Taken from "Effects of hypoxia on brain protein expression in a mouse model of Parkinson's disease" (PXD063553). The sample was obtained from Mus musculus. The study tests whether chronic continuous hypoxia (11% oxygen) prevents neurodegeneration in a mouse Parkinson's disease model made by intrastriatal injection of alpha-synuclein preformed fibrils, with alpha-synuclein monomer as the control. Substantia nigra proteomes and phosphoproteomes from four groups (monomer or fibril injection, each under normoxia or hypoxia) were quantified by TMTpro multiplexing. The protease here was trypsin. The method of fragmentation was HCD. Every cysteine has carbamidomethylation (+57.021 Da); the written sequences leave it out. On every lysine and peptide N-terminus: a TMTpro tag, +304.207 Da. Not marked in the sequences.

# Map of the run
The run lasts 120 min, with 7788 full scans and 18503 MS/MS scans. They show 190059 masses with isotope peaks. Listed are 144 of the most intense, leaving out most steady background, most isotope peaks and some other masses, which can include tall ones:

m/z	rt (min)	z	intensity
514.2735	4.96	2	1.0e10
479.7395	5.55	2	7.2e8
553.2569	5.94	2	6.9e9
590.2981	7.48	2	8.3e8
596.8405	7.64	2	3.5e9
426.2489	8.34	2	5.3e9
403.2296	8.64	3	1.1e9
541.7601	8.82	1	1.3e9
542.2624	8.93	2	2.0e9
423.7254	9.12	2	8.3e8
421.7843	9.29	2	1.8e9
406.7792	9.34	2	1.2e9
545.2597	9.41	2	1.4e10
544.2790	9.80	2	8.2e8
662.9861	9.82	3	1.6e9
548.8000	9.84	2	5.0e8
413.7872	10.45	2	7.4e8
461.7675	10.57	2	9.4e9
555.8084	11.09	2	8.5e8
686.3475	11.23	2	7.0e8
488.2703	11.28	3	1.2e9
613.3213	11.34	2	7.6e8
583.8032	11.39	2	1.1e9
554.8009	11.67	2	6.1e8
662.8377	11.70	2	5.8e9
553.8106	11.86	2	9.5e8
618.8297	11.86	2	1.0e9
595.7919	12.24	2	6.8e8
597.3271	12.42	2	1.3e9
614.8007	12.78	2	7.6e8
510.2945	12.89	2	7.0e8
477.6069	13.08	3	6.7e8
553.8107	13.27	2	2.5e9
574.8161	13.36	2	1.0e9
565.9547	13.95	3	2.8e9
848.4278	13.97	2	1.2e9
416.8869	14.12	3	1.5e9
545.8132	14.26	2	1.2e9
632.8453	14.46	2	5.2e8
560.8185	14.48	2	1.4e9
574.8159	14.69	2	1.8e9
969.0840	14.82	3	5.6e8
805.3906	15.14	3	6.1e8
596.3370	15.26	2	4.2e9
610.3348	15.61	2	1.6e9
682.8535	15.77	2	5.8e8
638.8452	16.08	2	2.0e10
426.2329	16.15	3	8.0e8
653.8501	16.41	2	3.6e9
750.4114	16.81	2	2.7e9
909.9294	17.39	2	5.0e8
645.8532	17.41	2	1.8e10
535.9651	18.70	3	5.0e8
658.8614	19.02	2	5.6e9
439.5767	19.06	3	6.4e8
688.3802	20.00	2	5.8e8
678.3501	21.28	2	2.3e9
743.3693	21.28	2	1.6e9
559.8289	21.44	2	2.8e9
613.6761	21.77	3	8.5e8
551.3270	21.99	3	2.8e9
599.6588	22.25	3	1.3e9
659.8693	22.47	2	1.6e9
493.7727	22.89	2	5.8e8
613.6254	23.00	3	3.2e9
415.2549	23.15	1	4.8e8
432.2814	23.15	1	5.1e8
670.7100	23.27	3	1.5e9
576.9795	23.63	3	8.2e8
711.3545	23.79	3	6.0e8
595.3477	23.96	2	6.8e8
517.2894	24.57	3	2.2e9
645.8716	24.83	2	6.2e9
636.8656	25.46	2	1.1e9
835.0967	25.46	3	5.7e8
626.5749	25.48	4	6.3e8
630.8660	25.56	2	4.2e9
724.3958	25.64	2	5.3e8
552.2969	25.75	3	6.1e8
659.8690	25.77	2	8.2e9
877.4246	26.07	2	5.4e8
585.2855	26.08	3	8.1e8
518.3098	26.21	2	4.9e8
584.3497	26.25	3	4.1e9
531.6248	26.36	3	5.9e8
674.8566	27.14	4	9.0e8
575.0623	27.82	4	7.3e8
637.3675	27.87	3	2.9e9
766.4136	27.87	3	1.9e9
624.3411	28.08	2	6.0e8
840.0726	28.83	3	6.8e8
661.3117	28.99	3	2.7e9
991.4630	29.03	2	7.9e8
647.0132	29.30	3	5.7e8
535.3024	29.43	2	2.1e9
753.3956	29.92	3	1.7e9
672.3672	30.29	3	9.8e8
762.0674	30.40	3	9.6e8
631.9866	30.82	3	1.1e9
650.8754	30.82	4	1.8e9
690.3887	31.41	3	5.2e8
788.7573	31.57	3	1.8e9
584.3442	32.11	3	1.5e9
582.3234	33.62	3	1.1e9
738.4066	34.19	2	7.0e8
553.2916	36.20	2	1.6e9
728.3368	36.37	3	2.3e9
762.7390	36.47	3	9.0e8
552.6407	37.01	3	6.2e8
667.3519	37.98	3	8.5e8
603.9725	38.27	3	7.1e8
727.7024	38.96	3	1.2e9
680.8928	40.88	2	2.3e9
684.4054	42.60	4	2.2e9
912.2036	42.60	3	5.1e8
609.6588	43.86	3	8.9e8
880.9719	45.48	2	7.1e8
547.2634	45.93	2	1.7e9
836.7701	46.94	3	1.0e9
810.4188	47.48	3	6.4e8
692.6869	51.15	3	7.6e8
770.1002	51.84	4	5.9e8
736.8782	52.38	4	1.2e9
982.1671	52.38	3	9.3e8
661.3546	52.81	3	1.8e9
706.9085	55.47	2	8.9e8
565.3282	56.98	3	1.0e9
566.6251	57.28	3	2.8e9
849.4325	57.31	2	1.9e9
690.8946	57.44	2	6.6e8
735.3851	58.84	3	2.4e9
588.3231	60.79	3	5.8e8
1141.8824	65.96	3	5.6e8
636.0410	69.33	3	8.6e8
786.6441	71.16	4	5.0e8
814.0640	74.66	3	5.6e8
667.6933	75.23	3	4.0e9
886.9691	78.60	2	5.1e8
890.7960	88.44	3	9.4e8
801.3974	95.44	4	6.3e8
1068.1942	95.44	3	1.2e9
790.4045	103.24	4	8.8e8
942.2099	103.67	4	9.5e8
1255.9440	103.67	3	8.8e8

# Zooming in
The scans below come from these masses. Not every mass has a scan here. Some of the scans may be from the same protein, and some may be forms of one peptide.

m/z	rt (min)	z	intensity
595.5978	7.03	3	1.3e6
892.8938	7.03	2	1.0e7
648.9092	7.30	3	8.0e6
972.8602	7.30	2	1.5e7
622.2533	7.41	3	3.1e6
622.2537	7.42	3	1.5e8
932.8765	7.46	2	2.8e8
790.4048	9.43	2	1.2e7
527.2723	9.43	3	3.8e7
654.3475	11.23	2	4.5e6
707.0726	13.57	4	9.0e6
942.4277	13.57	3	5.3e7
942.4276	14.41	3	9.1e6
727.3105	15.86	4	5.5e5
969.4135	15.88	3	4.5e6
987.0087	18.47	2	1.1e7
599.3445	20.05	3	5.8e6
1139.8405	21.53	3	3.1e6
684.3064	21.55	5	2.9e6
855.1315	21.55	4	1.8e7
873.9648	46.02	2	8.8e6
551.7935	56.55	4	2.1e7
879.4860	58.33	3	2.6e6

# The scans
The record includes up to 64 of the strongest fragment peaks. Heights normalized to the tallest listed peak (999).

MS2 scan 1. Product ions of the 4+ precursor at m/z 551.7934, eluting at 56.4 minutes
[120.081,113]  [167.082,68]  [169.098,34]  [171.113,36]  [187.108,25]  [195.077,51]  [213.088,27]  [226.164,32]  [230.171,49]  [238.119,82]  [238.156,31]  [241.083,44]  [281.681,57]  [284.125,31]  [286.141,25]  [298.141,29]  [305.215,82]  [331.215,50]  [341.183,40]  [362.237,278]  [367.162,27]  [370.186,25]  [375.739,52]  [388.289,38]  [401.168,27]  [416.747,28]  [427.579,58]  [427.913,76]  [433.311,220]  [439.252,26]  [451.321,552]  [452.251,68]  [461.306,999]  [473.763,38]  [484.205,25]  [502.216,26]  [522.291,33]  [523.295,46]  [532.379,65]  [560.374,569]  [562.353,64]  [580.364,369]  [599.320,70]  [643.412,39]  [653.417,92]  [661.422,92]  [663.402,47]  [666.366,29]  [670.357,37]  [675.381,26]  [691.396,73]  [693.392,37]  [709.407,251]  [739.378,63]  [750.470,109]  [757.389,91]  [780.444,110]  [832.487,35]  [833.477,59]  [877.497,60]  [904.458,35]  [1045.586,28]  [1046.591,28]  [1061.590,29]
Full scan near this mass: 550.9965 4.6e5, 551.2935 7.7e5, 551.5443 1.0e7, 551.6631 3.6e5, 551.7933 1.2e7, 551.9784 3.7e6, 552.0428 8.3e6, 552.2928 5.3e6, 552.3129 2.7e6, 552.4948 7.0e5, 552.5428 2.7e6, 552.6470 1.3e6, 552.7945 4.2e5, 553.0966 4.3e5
Potential peptides:
1. GVVTNGLDVS[Phospho]PAEEK selected as M+1 (90%)
2. GVVTN[Deamidated]GLDVS[Phospho]PAEEK (10%)
Protein: Neurofilament medium polypeptide (Nefm, P08553)
Peak assignments under the best match: b2 at 461.306, b3 at 560.374, y1 at 451.321, y2 at 580.364, b1 at 362.237, y3 at 709.407, a2 at 433.311, y4 at 780.444, b4 at 661.422, whole tag at 305.215, y3-H2O at 691.396, a3 at 532.379, y2-H2O at 562.353, y5 at 877.497, y2-H2O^2 at 281.681, y7-H3PO4^2 at 523.295, b4-H2O at 643.412, y6-H3PO4^2 at 473.763, GL internal at 171.113, b6 at 832.487, PA internal at 169.098, y1^2 at 226.164, PAE internal at 298.141, y7-H3PO4 isotope at 1046.591, y7-H3PO4 at 1045.586, y5^2 at 439.252, GLD internal at 286.141

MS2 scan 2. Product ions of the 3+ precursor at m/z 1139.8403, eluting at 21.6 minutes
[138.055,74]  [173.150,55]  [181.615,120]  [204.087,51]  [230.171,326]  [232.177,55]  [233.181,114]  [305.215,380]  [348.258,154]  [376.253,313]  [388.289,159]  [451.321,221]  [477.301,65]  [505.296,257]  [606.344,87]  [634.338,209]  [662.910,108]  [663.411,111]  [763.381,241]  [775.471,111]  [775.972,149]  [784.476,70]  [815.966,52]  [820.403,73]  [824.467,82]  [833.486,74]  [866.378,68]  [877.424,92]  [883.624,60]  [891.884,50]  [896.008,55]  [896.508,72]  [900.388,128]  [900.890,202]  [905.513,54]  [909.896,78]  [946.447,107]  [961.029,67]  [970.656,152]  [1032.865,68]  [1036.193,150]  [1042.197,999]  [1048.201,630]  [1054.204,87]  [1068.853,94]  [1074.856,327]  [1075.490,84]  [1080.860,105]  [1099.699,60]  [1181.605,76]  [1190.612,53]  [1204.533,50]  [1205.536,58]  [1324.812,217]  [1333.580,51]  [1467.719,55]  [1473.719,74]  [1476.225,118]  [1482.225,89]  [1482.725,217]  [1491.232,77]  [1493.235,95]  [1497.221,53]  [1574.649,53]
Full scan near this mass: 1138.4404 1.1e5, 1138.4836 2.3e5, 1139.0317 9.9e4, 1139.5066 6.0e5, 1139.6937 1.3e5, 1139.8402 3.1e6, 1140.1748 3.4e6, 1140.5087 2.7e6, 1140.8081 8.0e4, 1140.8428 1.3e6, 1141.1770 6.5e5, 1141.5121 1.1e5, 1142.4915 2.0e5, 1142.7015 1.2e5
Potential peptides:
1. AEEEGGS[Phospho]EEEGS[Phospho]DRS[Phospho]PQESKK (98%)
Protein: Neurofilament medium polypeptide (Nefm, P08553)
Peak assignments: whole tag at 305.215, b1 at 376.253, b2 at 505.296, b4 at 763.381, y1 at 451.321, y6 at 1324.812, b3 at 634.338, a1 at 348.258, y3 at 970.656, y8-H3PO4^2 isotope at 775.972, y6^2 isotope at 663.411, y8-H3PO4^2 at 775.471, y6^2 at 662.910, b7-H3PO4 at 946.447, b6 at 877.424, a3 at 606.344, b8-H3PO4 at 1075.490, y8^2 at 824.467, b5 at 820.403, a2 at 477.301, y4 at 1099.699, y2 at 883.624, b9-H3PO4 isotope at 1205.536, b10-H3PO4 at 1333.580, b9-H3PO4 at 1204.533

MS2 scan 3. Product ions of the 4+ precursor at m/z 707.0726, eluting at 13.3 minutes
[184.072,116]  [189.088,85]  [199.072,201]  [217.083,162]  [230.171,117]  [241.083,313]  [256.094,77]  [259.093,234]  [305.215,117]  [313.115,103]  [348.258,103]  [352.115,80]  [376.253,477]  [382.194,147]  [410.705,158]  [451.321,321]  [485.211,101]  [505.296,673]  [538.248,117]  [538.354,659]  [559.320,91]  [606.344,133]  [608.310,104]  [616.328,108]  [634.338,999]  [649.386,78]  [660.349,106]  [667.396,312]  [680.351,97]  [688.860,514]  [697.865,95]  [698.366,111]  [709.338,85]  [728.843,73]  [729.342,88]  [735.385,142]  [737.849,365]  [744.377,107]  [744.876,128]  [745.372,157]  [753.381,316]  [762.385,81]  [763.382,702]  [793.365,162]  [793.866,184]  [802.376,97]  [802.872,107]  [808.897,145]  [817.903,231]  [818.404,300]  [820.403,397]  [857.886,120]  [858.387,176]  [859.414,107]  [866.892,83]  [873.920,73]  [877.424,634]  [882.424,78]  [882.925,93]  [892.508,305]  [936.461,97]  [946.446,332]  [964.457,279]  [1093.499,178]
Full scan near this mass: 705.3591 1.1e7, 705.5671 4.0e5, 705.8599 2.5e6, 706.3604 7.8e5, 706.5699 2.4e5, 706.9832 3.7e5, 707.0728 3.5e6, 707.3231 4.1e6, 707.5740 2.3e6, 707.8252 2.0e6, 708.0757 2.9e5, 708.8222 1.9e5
Compared with scan 2, this peptide measures about 592.24 Da lighter. Recurring here: scan 2's b1, b2, b3, b4, b5, b6 and y1.
Potential peptides:
1. AEEEGGSEEEGSDRS[Phospho]PQESK (98%)
Protein: Neurofilament medium polypeptide (Nefm, P08553)
Peak assignments: b3 at 634.338, b4 at 763.382, b2 at 505.296, y2 at 538.354, b6 at 877.424, y10-H3PO4^2 at 688.860, b1 at 376.253, b5 at 820.403, y10^2 at 737.849, b7-H2O at 946.446, y1 at 451.321, y11-H3PO4^2 at 753.381, EE-H2O internal at 241.083, y3 at 667.396, y5 at 892.508, y12-H3PO4^2 isotope at 818.404, b7 at 964.457, EE internal at 259.093, y12-H3PO4^2 at 817.903, SE-H2O internal at 199.072, y11-H2O^2 isotope at 793.866, b8 at 1093.499, y12-H2O^2 isotope at 858.387, SE internal at 217.083, y11-H2O^2 at 793.365, b4-H2O at 745.372, a4 at 735.385, a3 at 606.344, y12-H2O^2 at 857.886, whole tag at 305.215, b3-H2O at 616.328, b6-H2O at 859.414, y11^2 isotope at 802.872, y9-H3PO4^2 at 660.349, y7^2 at 608.310, a1 at 348.258, y11^2 at 802.376, a7 at 936.461, y13-H3PO4^2 isotope at 882.925, y7-H3PO4^2 at 559.320, y10-NH3^2 at 729.342, SE-CO internal at 189.088, y9^2 at 709.338, y12^2 at 866.892, y3-H2O at 649.386, y13-H3PO4^2 at 882.424, y10-H2O^2 at 728.843

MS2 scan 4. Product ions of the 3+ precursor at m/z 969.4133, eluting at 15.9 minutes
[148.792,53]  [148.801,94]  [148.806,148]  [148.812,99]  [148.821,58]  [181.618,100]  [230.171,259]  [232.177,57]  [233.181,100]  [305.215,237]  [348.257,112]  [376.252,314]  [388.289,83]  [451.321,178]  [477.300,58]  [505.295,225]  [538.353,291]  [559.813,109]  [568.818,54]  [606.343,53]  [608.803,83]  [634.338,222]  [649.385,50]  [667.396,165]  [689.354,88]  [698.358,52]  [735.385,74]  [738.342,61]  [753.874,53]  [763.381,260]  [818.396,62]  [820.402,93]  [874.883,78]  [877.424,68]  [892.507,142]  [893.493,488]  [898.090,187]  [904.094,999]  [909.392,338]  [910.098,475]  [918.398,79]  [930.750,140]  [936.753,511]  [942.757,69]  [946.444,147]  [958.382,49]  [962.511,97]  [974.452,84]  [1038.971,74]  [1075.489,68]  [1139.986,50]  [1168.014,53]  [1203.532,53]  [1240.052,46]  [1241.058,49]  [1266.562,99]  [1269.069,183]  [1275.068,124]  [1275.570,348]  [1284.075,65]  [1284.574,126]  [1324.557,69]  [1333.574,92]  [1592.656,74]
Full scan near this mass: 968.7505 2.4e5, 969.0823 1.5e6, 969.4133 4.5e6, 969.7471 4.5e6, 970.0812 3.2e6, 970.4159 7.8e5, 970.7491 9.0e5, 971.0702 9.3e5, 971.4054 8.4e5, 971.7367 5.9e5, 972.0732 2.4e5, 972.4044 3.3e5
Relative to scan 3, this peptide measures about 80.96 Da heavier. The peaks in common include scan 3's b2, b3, b4, b5, b6, y1, y2 and y3.
Potential peptides:
1. AEEEGGSEEEGS[Phospho]DRS[Phospho]PQ[Deamidated]ESK (85%)
Protein: Neurofilament medium polypeptide (Nefm, P08553)
Peak assignments: p-H3PO4^3 at 936.753, y5 at 893.493, b1 at 376.252, y2 at 538.353, b4 at 763.381, whole tag at 305.215, b2 at 505.295, b3 at 634.338, y1 at 451.321, y3 at 667.396, b7-H2O at 946.444, a1 at 348.257, y7-H3PO4^2 at 559.813, y6-H3PO4 at 962.511, b5 at 820.402, b10-H2O at 1333.574, y7^2 at 608.803, b14-H3PO4^2 at 874.883, a4 at 735.385, b13-H3PO4 at 1592.656, b6 at 877.424, b8-H2O at 1075.489, a2 at 477.300, a3 at 606.343, y3-H2O at 649.385, b15-H3PO4^2 at 958.382

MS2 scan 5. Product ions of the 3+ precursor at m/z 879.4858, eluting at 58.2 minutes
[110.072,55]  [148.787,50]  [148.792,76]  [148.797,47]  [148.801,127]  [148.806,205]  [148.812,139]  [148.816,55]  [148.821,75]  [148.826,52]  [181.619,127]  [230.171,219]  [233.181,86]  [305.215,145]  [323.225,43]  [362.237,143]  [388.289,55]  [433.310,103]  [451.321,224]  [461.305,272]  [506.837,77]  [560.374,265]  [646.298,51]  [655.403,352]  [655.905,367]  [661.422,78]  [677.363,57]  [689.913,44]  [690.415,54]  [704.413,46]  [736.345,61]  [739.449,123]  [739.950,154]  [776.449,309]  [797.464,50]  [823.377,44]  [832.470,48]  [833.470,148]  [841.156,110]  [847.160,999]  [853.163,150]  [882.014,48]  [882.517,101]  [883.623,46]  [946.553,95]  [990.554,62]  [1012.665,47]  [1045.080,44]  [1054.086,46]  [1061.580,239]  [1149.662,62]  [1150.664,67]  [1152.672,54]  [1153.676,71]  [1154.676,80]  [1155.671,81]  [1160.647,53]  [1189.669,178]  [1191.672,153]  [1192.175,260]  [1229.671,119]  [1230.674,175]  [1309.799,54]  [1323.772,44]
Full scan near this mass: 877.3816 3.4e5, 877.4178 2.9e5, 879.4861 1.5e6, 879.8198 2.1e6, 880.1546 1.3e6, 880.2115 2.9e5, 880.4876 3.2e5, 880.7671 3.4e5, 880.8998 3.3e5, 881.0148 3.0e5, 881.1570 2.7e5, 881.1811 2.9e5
Potential peptides:
1. GVVTN[Deamidated]GLDVS[Phospho]PAEEKK (90%)
Protein: Neurofilament medium polypeptide (Nefm, P08553)
Peak assignments: y6^2 isotope at 655.905, y6^2 at 655.403, b5 at 776.449, b2 at 461.305, b3 at 560.374, b8 at 1061.580, y1 at 451.321, b10-H3PO4 isotope at 1230.674, y8-H3PO4^2 isotope at 739.950, b6 at 833.470, whole tag at 305.215, b1 at 362.237, y8-H3PO4^2 at 739.449, b10-H3PO4 at 1229.671, a2 at 433.310, b7 at 946.553, b4 at 661.422, y3^2 at 506.837, y6 at 1309.799, y7-H3PO4^2 isotope at 690.415, b9 at 1160.647, y11-H3PO4^2 at 882.014, y3 at 1012.665, y2 at 883.623, y7-H3PO4^2 at 689.913

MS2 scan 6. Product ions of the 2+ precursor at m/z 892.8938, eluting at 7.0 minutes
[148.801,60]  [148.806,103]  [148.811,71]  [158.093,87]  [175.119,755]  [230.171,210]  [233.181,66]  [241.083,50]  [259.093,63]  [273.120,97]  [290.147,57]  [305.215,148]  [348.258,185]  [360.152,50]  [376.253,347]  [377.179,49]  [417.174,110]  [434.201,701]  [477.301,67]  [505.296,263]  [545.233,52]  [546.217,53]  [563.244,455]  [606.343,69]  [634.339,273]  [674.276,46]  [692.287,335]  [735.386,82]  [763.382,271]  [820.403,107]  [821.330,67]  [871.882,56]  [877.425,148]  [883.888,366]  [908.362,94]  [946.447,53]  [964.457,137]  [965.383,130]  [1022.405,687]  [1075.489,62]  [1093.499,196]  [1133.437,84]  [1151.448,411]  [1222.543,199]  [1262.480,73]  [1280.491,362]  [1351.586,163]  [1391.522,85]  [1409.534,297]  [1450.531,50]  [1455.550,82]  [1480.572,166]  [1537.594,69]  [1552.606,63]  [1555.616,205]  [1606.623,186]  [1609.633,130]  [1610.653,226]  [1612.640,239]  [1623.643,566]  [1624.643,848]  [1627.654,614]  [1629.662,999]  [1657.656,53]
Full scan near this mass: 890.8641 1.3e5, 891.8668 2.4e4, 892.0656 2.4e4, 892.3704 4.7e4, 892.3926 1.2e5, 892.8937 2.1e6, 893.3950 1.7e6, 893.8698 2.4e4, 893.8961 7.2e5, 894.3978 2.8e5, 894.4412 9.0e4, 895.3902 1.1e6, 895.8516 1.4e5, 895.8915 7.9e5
Against scan 3, the neutral mass is about 1040.49 Da lighter. The peaks in common include scan 3's b1, b2, b3, b4, b5, b6, b7 and b8.
Potential peptides:
1. AEEEGGSEEEGSDR (99%)
Protein: Neurofilament medium polypeptide (Nefm, P08553)
Peak assignments: y1 at 175.119, y4 at 434.201, y10 at 1022.405, y5 at 563.244, y11 at 1151.448, p-H2O^2 at 883.888, y12 at 1280.491, b1 at 376.253, y6 at 692.287, y13 at 1409.534, b3 at 634.339, b4 at 763.382, b2 at 505.296, b13 at 1610.653, b9 at 1222.543, b8 at 1093.499, a1 at 348.258, b10 at 1351.586, b6 at 877.425, whole tag at 305.215, b7 at 964.457, y9 at 965.383, y4-NH3 at 417.174, b5 at 820.403, y2-NH3 at 273.120, y8 at 908.362, y1-NH3 at 158.093, y13-H2O at 1391.522, y11-H2O at 1133.437, a4 at 735.386, y12-H2O at 1262.480, a3 at 606.343, a2 at 477.301, y7 at 821.330, EE internal at 259.093, b8-H2O at 1075.489, y2 at 290.147, y5-NH3 at 546.217, b7-H2O at 946.447, y5-H2O at 545.233, EE-H2O internal at 241.083, y3-NH3 at 360.152, y3 at 377.179, y6-H2O at 674.276

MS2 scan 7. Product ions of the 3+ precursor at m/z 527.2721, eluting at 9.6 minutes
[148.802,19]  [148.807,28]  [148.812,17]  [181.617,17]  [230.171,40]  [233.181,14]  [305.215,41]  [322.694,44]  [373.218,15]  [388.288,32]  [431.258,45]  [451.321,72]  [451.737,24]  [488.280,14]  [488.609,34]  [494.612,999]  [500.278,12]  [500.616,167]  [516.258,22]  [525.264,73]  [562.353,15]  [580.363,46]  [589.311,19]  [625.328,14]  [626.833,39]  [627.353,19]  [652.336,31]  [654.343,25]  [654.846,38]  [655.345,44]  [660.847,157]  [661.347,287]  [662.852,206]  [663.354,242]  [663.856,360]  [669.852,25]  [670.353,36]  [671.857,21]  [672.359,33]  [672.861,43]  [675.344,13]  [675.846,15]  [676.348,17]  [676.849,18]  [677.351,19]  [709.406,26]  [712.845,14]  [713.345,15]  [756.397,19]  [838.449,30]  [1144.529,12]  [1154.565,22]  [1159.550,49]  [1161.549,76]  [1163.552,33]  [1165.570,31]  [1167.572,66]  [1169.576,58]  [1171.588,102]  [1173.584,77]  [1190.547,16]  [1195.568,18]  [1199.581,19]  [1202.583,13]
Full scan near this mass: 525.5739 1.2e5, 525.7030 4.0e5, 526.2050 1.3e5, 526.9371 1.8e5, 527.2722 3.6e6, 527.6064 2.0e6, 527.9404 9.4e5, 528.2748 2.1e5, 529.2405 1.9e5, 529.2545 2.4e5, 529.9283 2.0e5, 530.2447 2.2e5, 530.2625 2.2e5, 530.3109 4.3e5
Potential peptides:
1. GS[Phospho]GREEEK (99%)
Protein: Neurofilament medium polypeptide (Nefm, P08553)
Peak assignments: p-H3PO4^3 at 494.612, y1 at 451.321, y2 at 580.363, b2-H3PO4 at 431.258, b4-H3PO4^2 at 322.694, whole tag at 305.215, y4 at 838.449, y3 at 709.406, b6-H3PO4^2 at 451.737, b7-H3PO4^2 at 516.258, y2-H2O at 562.353, b3-H3PO4 at 488.280

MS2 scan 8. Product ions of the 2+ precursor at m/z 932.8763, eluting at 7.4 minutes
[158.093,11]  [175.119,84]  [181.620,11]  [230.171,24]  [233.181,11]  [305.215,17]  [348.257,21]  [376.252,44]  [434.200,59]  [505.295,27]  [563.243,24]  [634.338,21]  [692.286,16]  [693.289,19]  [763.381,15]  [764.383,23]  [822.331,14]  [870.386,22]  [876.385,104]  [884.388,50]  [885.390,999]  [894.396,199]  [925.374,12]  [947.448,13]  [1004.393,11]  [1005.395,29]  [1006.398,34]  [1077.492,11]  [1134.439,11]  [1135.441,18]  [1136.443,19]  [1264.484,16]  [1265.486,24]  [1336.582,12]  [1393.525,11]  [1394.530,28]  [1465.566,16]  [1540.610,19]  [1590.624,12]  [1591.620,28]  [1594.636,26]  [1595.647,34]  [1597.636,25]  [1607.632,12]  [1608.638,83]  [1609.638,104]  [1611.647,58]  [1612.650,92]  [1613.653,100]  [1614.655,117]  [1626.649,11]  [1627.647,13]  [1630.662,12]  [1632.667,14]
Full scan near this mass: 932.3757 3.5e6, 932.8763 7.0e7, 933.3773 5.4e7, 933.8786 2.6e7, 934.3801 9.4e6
Compared with scan 6, this peptide measures about 79.96 Da heavier. Shared peaks include that scan's b1, b2, b3, b4, y1, y4, y5 and y6.
Potential peptides:
1. AEEEGGS[Phospho]EEEGSDR (90%)
Protein: Neurofilament medium polypeptide (Nefm, P08553)
Peak assignments: y1 at 175.119, y4 at 434.200, b1 at 376.252, b2 at 505.295, y5 at 563.243, b3 at 634.338, a1 at 348.257, whole tag at 305.215, y6 at 692.286, b4 at 763.381, y1-NH3 at 158.093, y10-H3PO4 at 1004.393

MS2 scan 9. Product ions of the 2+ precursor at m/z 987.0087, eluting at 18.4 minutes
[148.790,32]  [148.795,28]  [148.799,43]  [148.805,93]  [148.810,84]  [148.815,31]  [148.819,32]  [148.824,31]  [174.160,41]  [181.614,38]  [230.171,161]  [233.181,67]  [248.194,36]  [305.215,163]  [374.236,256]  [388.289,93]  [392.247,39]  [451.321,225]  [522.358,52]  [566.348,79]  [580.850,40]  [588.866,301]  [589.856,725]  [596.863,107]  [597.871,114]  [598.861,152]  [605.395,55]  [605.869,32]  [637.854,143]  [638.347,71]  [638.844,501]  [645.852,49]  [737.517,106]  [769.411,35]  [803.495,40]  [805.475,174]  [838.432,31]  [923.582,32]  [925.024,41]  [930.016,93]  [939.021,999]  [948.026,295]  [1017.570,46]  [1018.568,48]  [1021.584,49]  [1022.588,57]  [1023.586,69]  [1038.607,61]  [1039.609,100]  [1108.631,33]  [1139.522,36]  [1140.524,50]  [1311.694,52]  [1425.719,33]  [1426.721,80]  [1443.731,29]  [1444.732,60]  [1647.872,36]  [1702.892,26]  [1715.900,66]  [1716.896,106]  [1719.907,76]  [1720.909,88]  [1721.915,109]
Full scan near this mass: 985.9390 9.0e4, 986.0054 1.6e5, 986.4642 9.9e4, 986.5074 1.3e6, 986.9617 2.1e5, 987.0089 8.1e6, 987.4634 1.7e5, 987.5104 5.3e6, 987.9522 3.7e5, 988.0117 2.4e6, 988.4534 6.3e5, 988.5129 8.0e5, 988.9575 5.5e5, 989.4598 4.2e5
Potential peptides:
1. KGEDSS[Phospho]DDK (45%)
2. KGEDS[Phospho]SDDK (40%)
Protein: Neurofilament medium polypeptide (Nefm, P08553)
Peak assignments under the best match: y1 at 451.321, whole tag at 305.215, b1 at 737.517, y2 at 566.348, b4-NH3 2nd isotope at 1023.586, b4 at 1038.607, b4-NH3 isotope at 1022.588, b4-NH3 at 1021.584, b3 at 923.582

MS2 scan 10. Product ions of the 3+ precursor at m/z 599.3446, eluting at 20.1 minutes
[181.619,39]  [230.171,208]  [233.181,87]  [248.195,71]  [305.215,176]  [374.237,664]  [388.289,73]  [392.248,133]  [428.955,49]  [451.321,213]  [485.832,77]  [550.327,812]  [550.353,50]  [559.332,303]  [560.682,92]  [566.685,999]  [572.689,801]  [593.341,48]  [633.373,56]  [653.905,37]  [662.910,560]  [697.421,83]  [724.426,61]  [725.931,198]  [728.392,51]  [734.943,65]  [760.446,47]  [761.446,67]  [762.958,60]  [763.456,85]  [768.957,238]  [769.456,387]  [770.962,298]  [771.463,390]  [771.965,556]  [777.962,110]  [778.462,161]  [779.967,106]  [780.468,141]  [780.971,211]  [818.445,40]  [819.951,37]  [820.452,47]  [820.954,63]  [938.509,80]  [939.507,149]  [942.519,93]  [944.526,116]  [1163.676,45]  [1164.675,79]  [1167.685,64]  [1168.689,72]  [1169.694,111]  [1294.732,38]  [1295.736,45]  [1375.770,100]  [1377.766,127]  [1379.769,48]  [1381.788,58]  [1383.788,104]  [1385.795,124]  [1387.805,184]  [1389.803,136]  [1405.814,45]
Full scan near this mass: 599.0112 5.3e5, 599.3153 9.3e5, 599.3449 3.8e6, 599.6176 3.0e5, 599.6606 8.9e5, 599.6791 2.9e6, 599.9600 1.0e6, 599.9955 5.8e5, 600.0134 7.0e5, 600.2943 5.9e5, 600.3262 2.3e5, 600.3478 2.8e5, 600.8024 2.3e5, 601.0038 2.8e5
Potential peptides:
1. S[Phospho]PQESKK (99%)
Protein: Neurofilament medium polypeptide (Nefm, P08553)
Peak assignments: p-H3PO4^3 at 566.685, y6^2 at 662.910, y1 at 451.321, whole tag at 305.215, y3^2 at 485.832, b4-H3PO4 at 728.392, y4^2 at 550.353, p-H2O^3 at 593.341, y6-H2O^2 at 653.905

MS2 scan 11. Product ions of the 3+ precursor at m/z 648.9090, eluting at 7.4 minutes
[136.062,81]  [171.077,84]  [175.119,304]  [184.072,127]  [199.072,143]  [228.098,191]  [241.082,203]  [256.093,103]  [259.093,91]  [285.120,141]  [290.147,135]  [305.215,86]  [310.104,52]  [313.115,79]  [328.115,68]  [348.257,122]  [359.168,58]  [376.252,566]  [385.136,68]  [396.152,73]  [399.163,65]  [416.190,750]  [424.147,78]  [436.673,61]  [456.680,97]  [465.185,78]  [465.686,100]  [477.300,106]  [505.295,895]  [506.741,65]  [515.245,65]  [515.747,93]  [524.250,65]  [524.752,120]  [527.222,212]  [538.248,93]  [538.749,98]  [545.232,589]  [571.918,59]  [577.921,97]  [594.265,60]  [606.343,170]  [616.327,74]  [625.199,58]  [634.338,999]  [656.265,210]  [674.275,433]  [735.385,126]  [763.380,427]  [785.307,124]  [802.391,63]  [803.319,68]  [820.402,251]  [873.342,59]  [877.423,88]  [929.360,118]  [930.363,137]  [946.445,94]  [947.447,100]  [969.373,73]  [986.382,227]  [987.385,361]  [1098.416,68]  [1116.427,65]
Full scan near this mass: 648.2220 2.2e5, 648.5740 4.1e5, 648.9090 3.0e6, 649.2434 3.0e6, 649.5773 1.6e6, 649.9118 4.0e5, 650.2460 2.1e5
Compared with scan 8, this peptide measures about 79.97 Da heavier. Shared peaks include that scan's b1, b2, b3, b4 and y1.
Potential peptides:
1. AEEEGGS[Phospho]EEEGS[Phospho]DR (99%)
Protein: Neurofilament medium polypeptide (Nefm, P08553)
Peak assignments: b3 at 634.338, b2 at 505.295, y4-H3PO4 at 416.190, y5-H3PO4 at 545.232, b1 at 376.252, y6-H3PO4 at 674.275, b4 at 763.380, y1 at 175.119, b5 at 820.402, EE-H2O internal at 241.082, a3 at 606.343, y2 at 290.147, a4 at 735.385, a1 at 348.257, a2 at 477.300, b7-H3PO4 isotope at 947.447, b7-H3PO4 at 946.445, EE internal at 259.093, b6 at 877.423, whole tag at 305.215, b3-H2O at 616.327, y7-H3PO4 at 803.319, b5-H2O at 802.391, y3-H3PO4 at 359.168, y5-H2O at 625.199

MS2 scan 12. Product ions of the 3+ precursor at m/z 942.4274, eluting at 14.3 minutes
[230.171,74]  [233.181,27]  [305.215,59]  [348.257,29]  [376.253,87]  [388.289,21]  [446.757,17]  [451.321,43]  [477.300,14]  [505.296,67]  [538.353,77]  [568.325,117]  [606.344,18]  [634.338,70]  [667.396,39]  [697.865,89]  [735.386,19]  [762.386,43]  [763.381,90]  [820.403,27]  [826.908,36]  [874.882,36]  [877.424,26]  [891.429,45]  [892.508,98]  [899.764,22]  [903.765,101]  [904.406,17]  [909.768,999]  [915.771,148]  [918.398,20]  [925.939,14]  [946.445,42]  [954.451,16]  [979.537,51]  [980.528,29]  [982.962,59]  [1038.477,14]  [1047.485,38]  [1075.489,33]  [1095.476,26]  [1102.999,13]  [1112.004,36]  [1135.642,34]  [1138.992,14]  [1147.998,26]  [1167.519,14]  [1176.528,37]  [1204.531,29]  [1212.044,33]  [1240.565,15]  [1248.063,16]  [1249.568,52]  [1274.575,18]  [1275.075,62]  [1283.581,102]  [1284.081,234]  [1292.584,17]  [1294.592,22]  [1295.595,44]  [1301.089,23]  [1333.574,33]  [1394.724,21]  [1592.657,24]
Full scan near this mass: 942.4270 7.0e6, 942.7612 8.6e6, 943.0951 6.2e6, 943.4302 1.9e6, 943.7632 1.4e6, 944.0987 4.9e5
Same neutral mass as scan 3, at another charge. A modification may sit on another residue here, which would move the fragments between the two sites. The peaks in common include that scan's b3, b4, b5, b6, y1, y2, y3 and y5.
Potential peptides:
1. AEEEGGS[Phospho]EEEGSDRSPQESK (99%)
Protein: Neurofilament medium polypeptide (Nefm, P08553)
Peak assignments: p-H3PO4^3 at 909.768, y7^2 at 568.325, y5 at 892.508, b4 at 763.381, y10^2 at 697.865, b1 at 376.253, y2 at 538.353, b3 at 634.338, b2 at 505.296, whole tag at 305.215, y16-H3PO4^2 at 982.962, y6 at 979.537, y13^2 at 891.429, y11^2 at 762.386, y1 at 451.321, b7-H3PO4 at 946.445, y3 at 667.396, y17-H3PO4^2 at 1047.485, y19-H3PO4^2 at 1176.528, b14-H3PO4^2 at 874.882, y12^2 at 826.908, y18-H3PO4^2 at 1112.004, y7 at 1135.642, b8-H3PO4 at 1075.489, b10-H3PO4 at 1333.574, b9-H3PO4 at 1204.531, a1 at 348.257, b5 at 820.403, b6 at 877.424, b18-H3PO4^2 at 1095.476, b13-H3PO4 at 1592.657, y10 at 1394.724, b15-H3PO4^2 at 918.398, a4 at 735.386, a3 at 606.344, y5^2 at 446.757, y15-H3PO4^2 at 954.451, y14-H3PO4^2 at 925.939, b19-H3PO4^2 at 1138.992, a2 at 477.300

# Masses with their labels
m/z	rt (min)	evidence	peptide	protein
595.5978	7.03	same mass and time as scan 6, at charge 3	AEEEGGSEEEGSDR	Nefm
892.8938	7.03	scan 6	AEEEGGSEEEGSDR	Nefm
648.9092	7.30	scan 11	AEEEGGS[Phospho]EEEGS[Phospho]DR	Nefm
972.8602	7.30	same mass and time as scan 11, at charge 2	AEEEGGS[Phospho]EEEGS[Phospho]DR	Nefm
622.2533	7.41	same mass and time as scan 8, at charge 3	AEEEGGS[Phospho]EEEGSDR	Nefm
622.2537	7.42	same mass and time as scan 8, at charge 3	AEEEGGS[Phospho]EEEGSDR	Nefm
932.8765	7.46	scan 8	AEEEGGS[Phospho]EEEGSDR	Nefm
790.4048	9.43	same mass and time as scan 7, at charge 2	GS[Phospho]GREEEK	Nefm
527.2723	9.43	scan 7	GS[Phospho]GREEEK	Nefm
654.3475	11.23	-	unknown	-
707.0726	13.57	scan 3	AEEEGGSEEEGSDRS[Phospho]PQESK	Nefm
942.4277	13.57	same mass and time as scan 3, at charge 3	AEEEGGSEEEGSDRS[Phospho]PQESK	Nefm
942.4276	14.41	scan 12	AEEEGGS[Phospho]EEEGSDRSPQESK	Nefm
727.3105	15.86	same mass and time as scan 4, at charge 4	AEEEGGSEEEGS[Phospho]DRS[Phospho]PQ[Deamidated]ESK	Nefm
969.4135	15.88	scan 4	AEEEGGSEEEGS[Phospho]DRS[Phospho]PQ[Deamidated]ESK	Nefm
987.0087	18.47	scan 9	KGEDSS[Phospho]DDK (site uncertain)	Nefm
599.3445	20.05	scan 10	S[Phospho]PQESKK	Nefm
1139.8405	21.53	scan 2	AEEEGGS[Phospho]EEEGS[Phospho]DRS[Phospho]PQESKK	Nefm
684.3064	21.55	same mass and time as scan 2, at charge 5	AEEEGGS[Phospho]EEEGS[Phospho]DRS[Phospho]PQESKK	Nefm
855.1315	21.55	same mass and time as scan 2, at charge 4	AEEEGGS[Phospho]EEEGS[Phospho]DRS[Phospho]PQESKK	Nefm
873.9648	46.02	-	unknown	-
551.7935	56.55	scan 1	GVVTNGLDVS[Phospho]PAEEK selected as M+1	Nefm
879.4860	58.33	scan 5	GVVTN[Deamidated]GLDVS[Phospho]PAEEKK	Nefm

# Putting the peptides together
- Scans 1, 2, 3, 4, 5, 6, 7, 8, 9, 10, 11 and 12: 8 peptides of Neurofilament medium polypeptide (Nefm, P08553). These scans cover residues 709-729 and 752-783 of its 848 residues.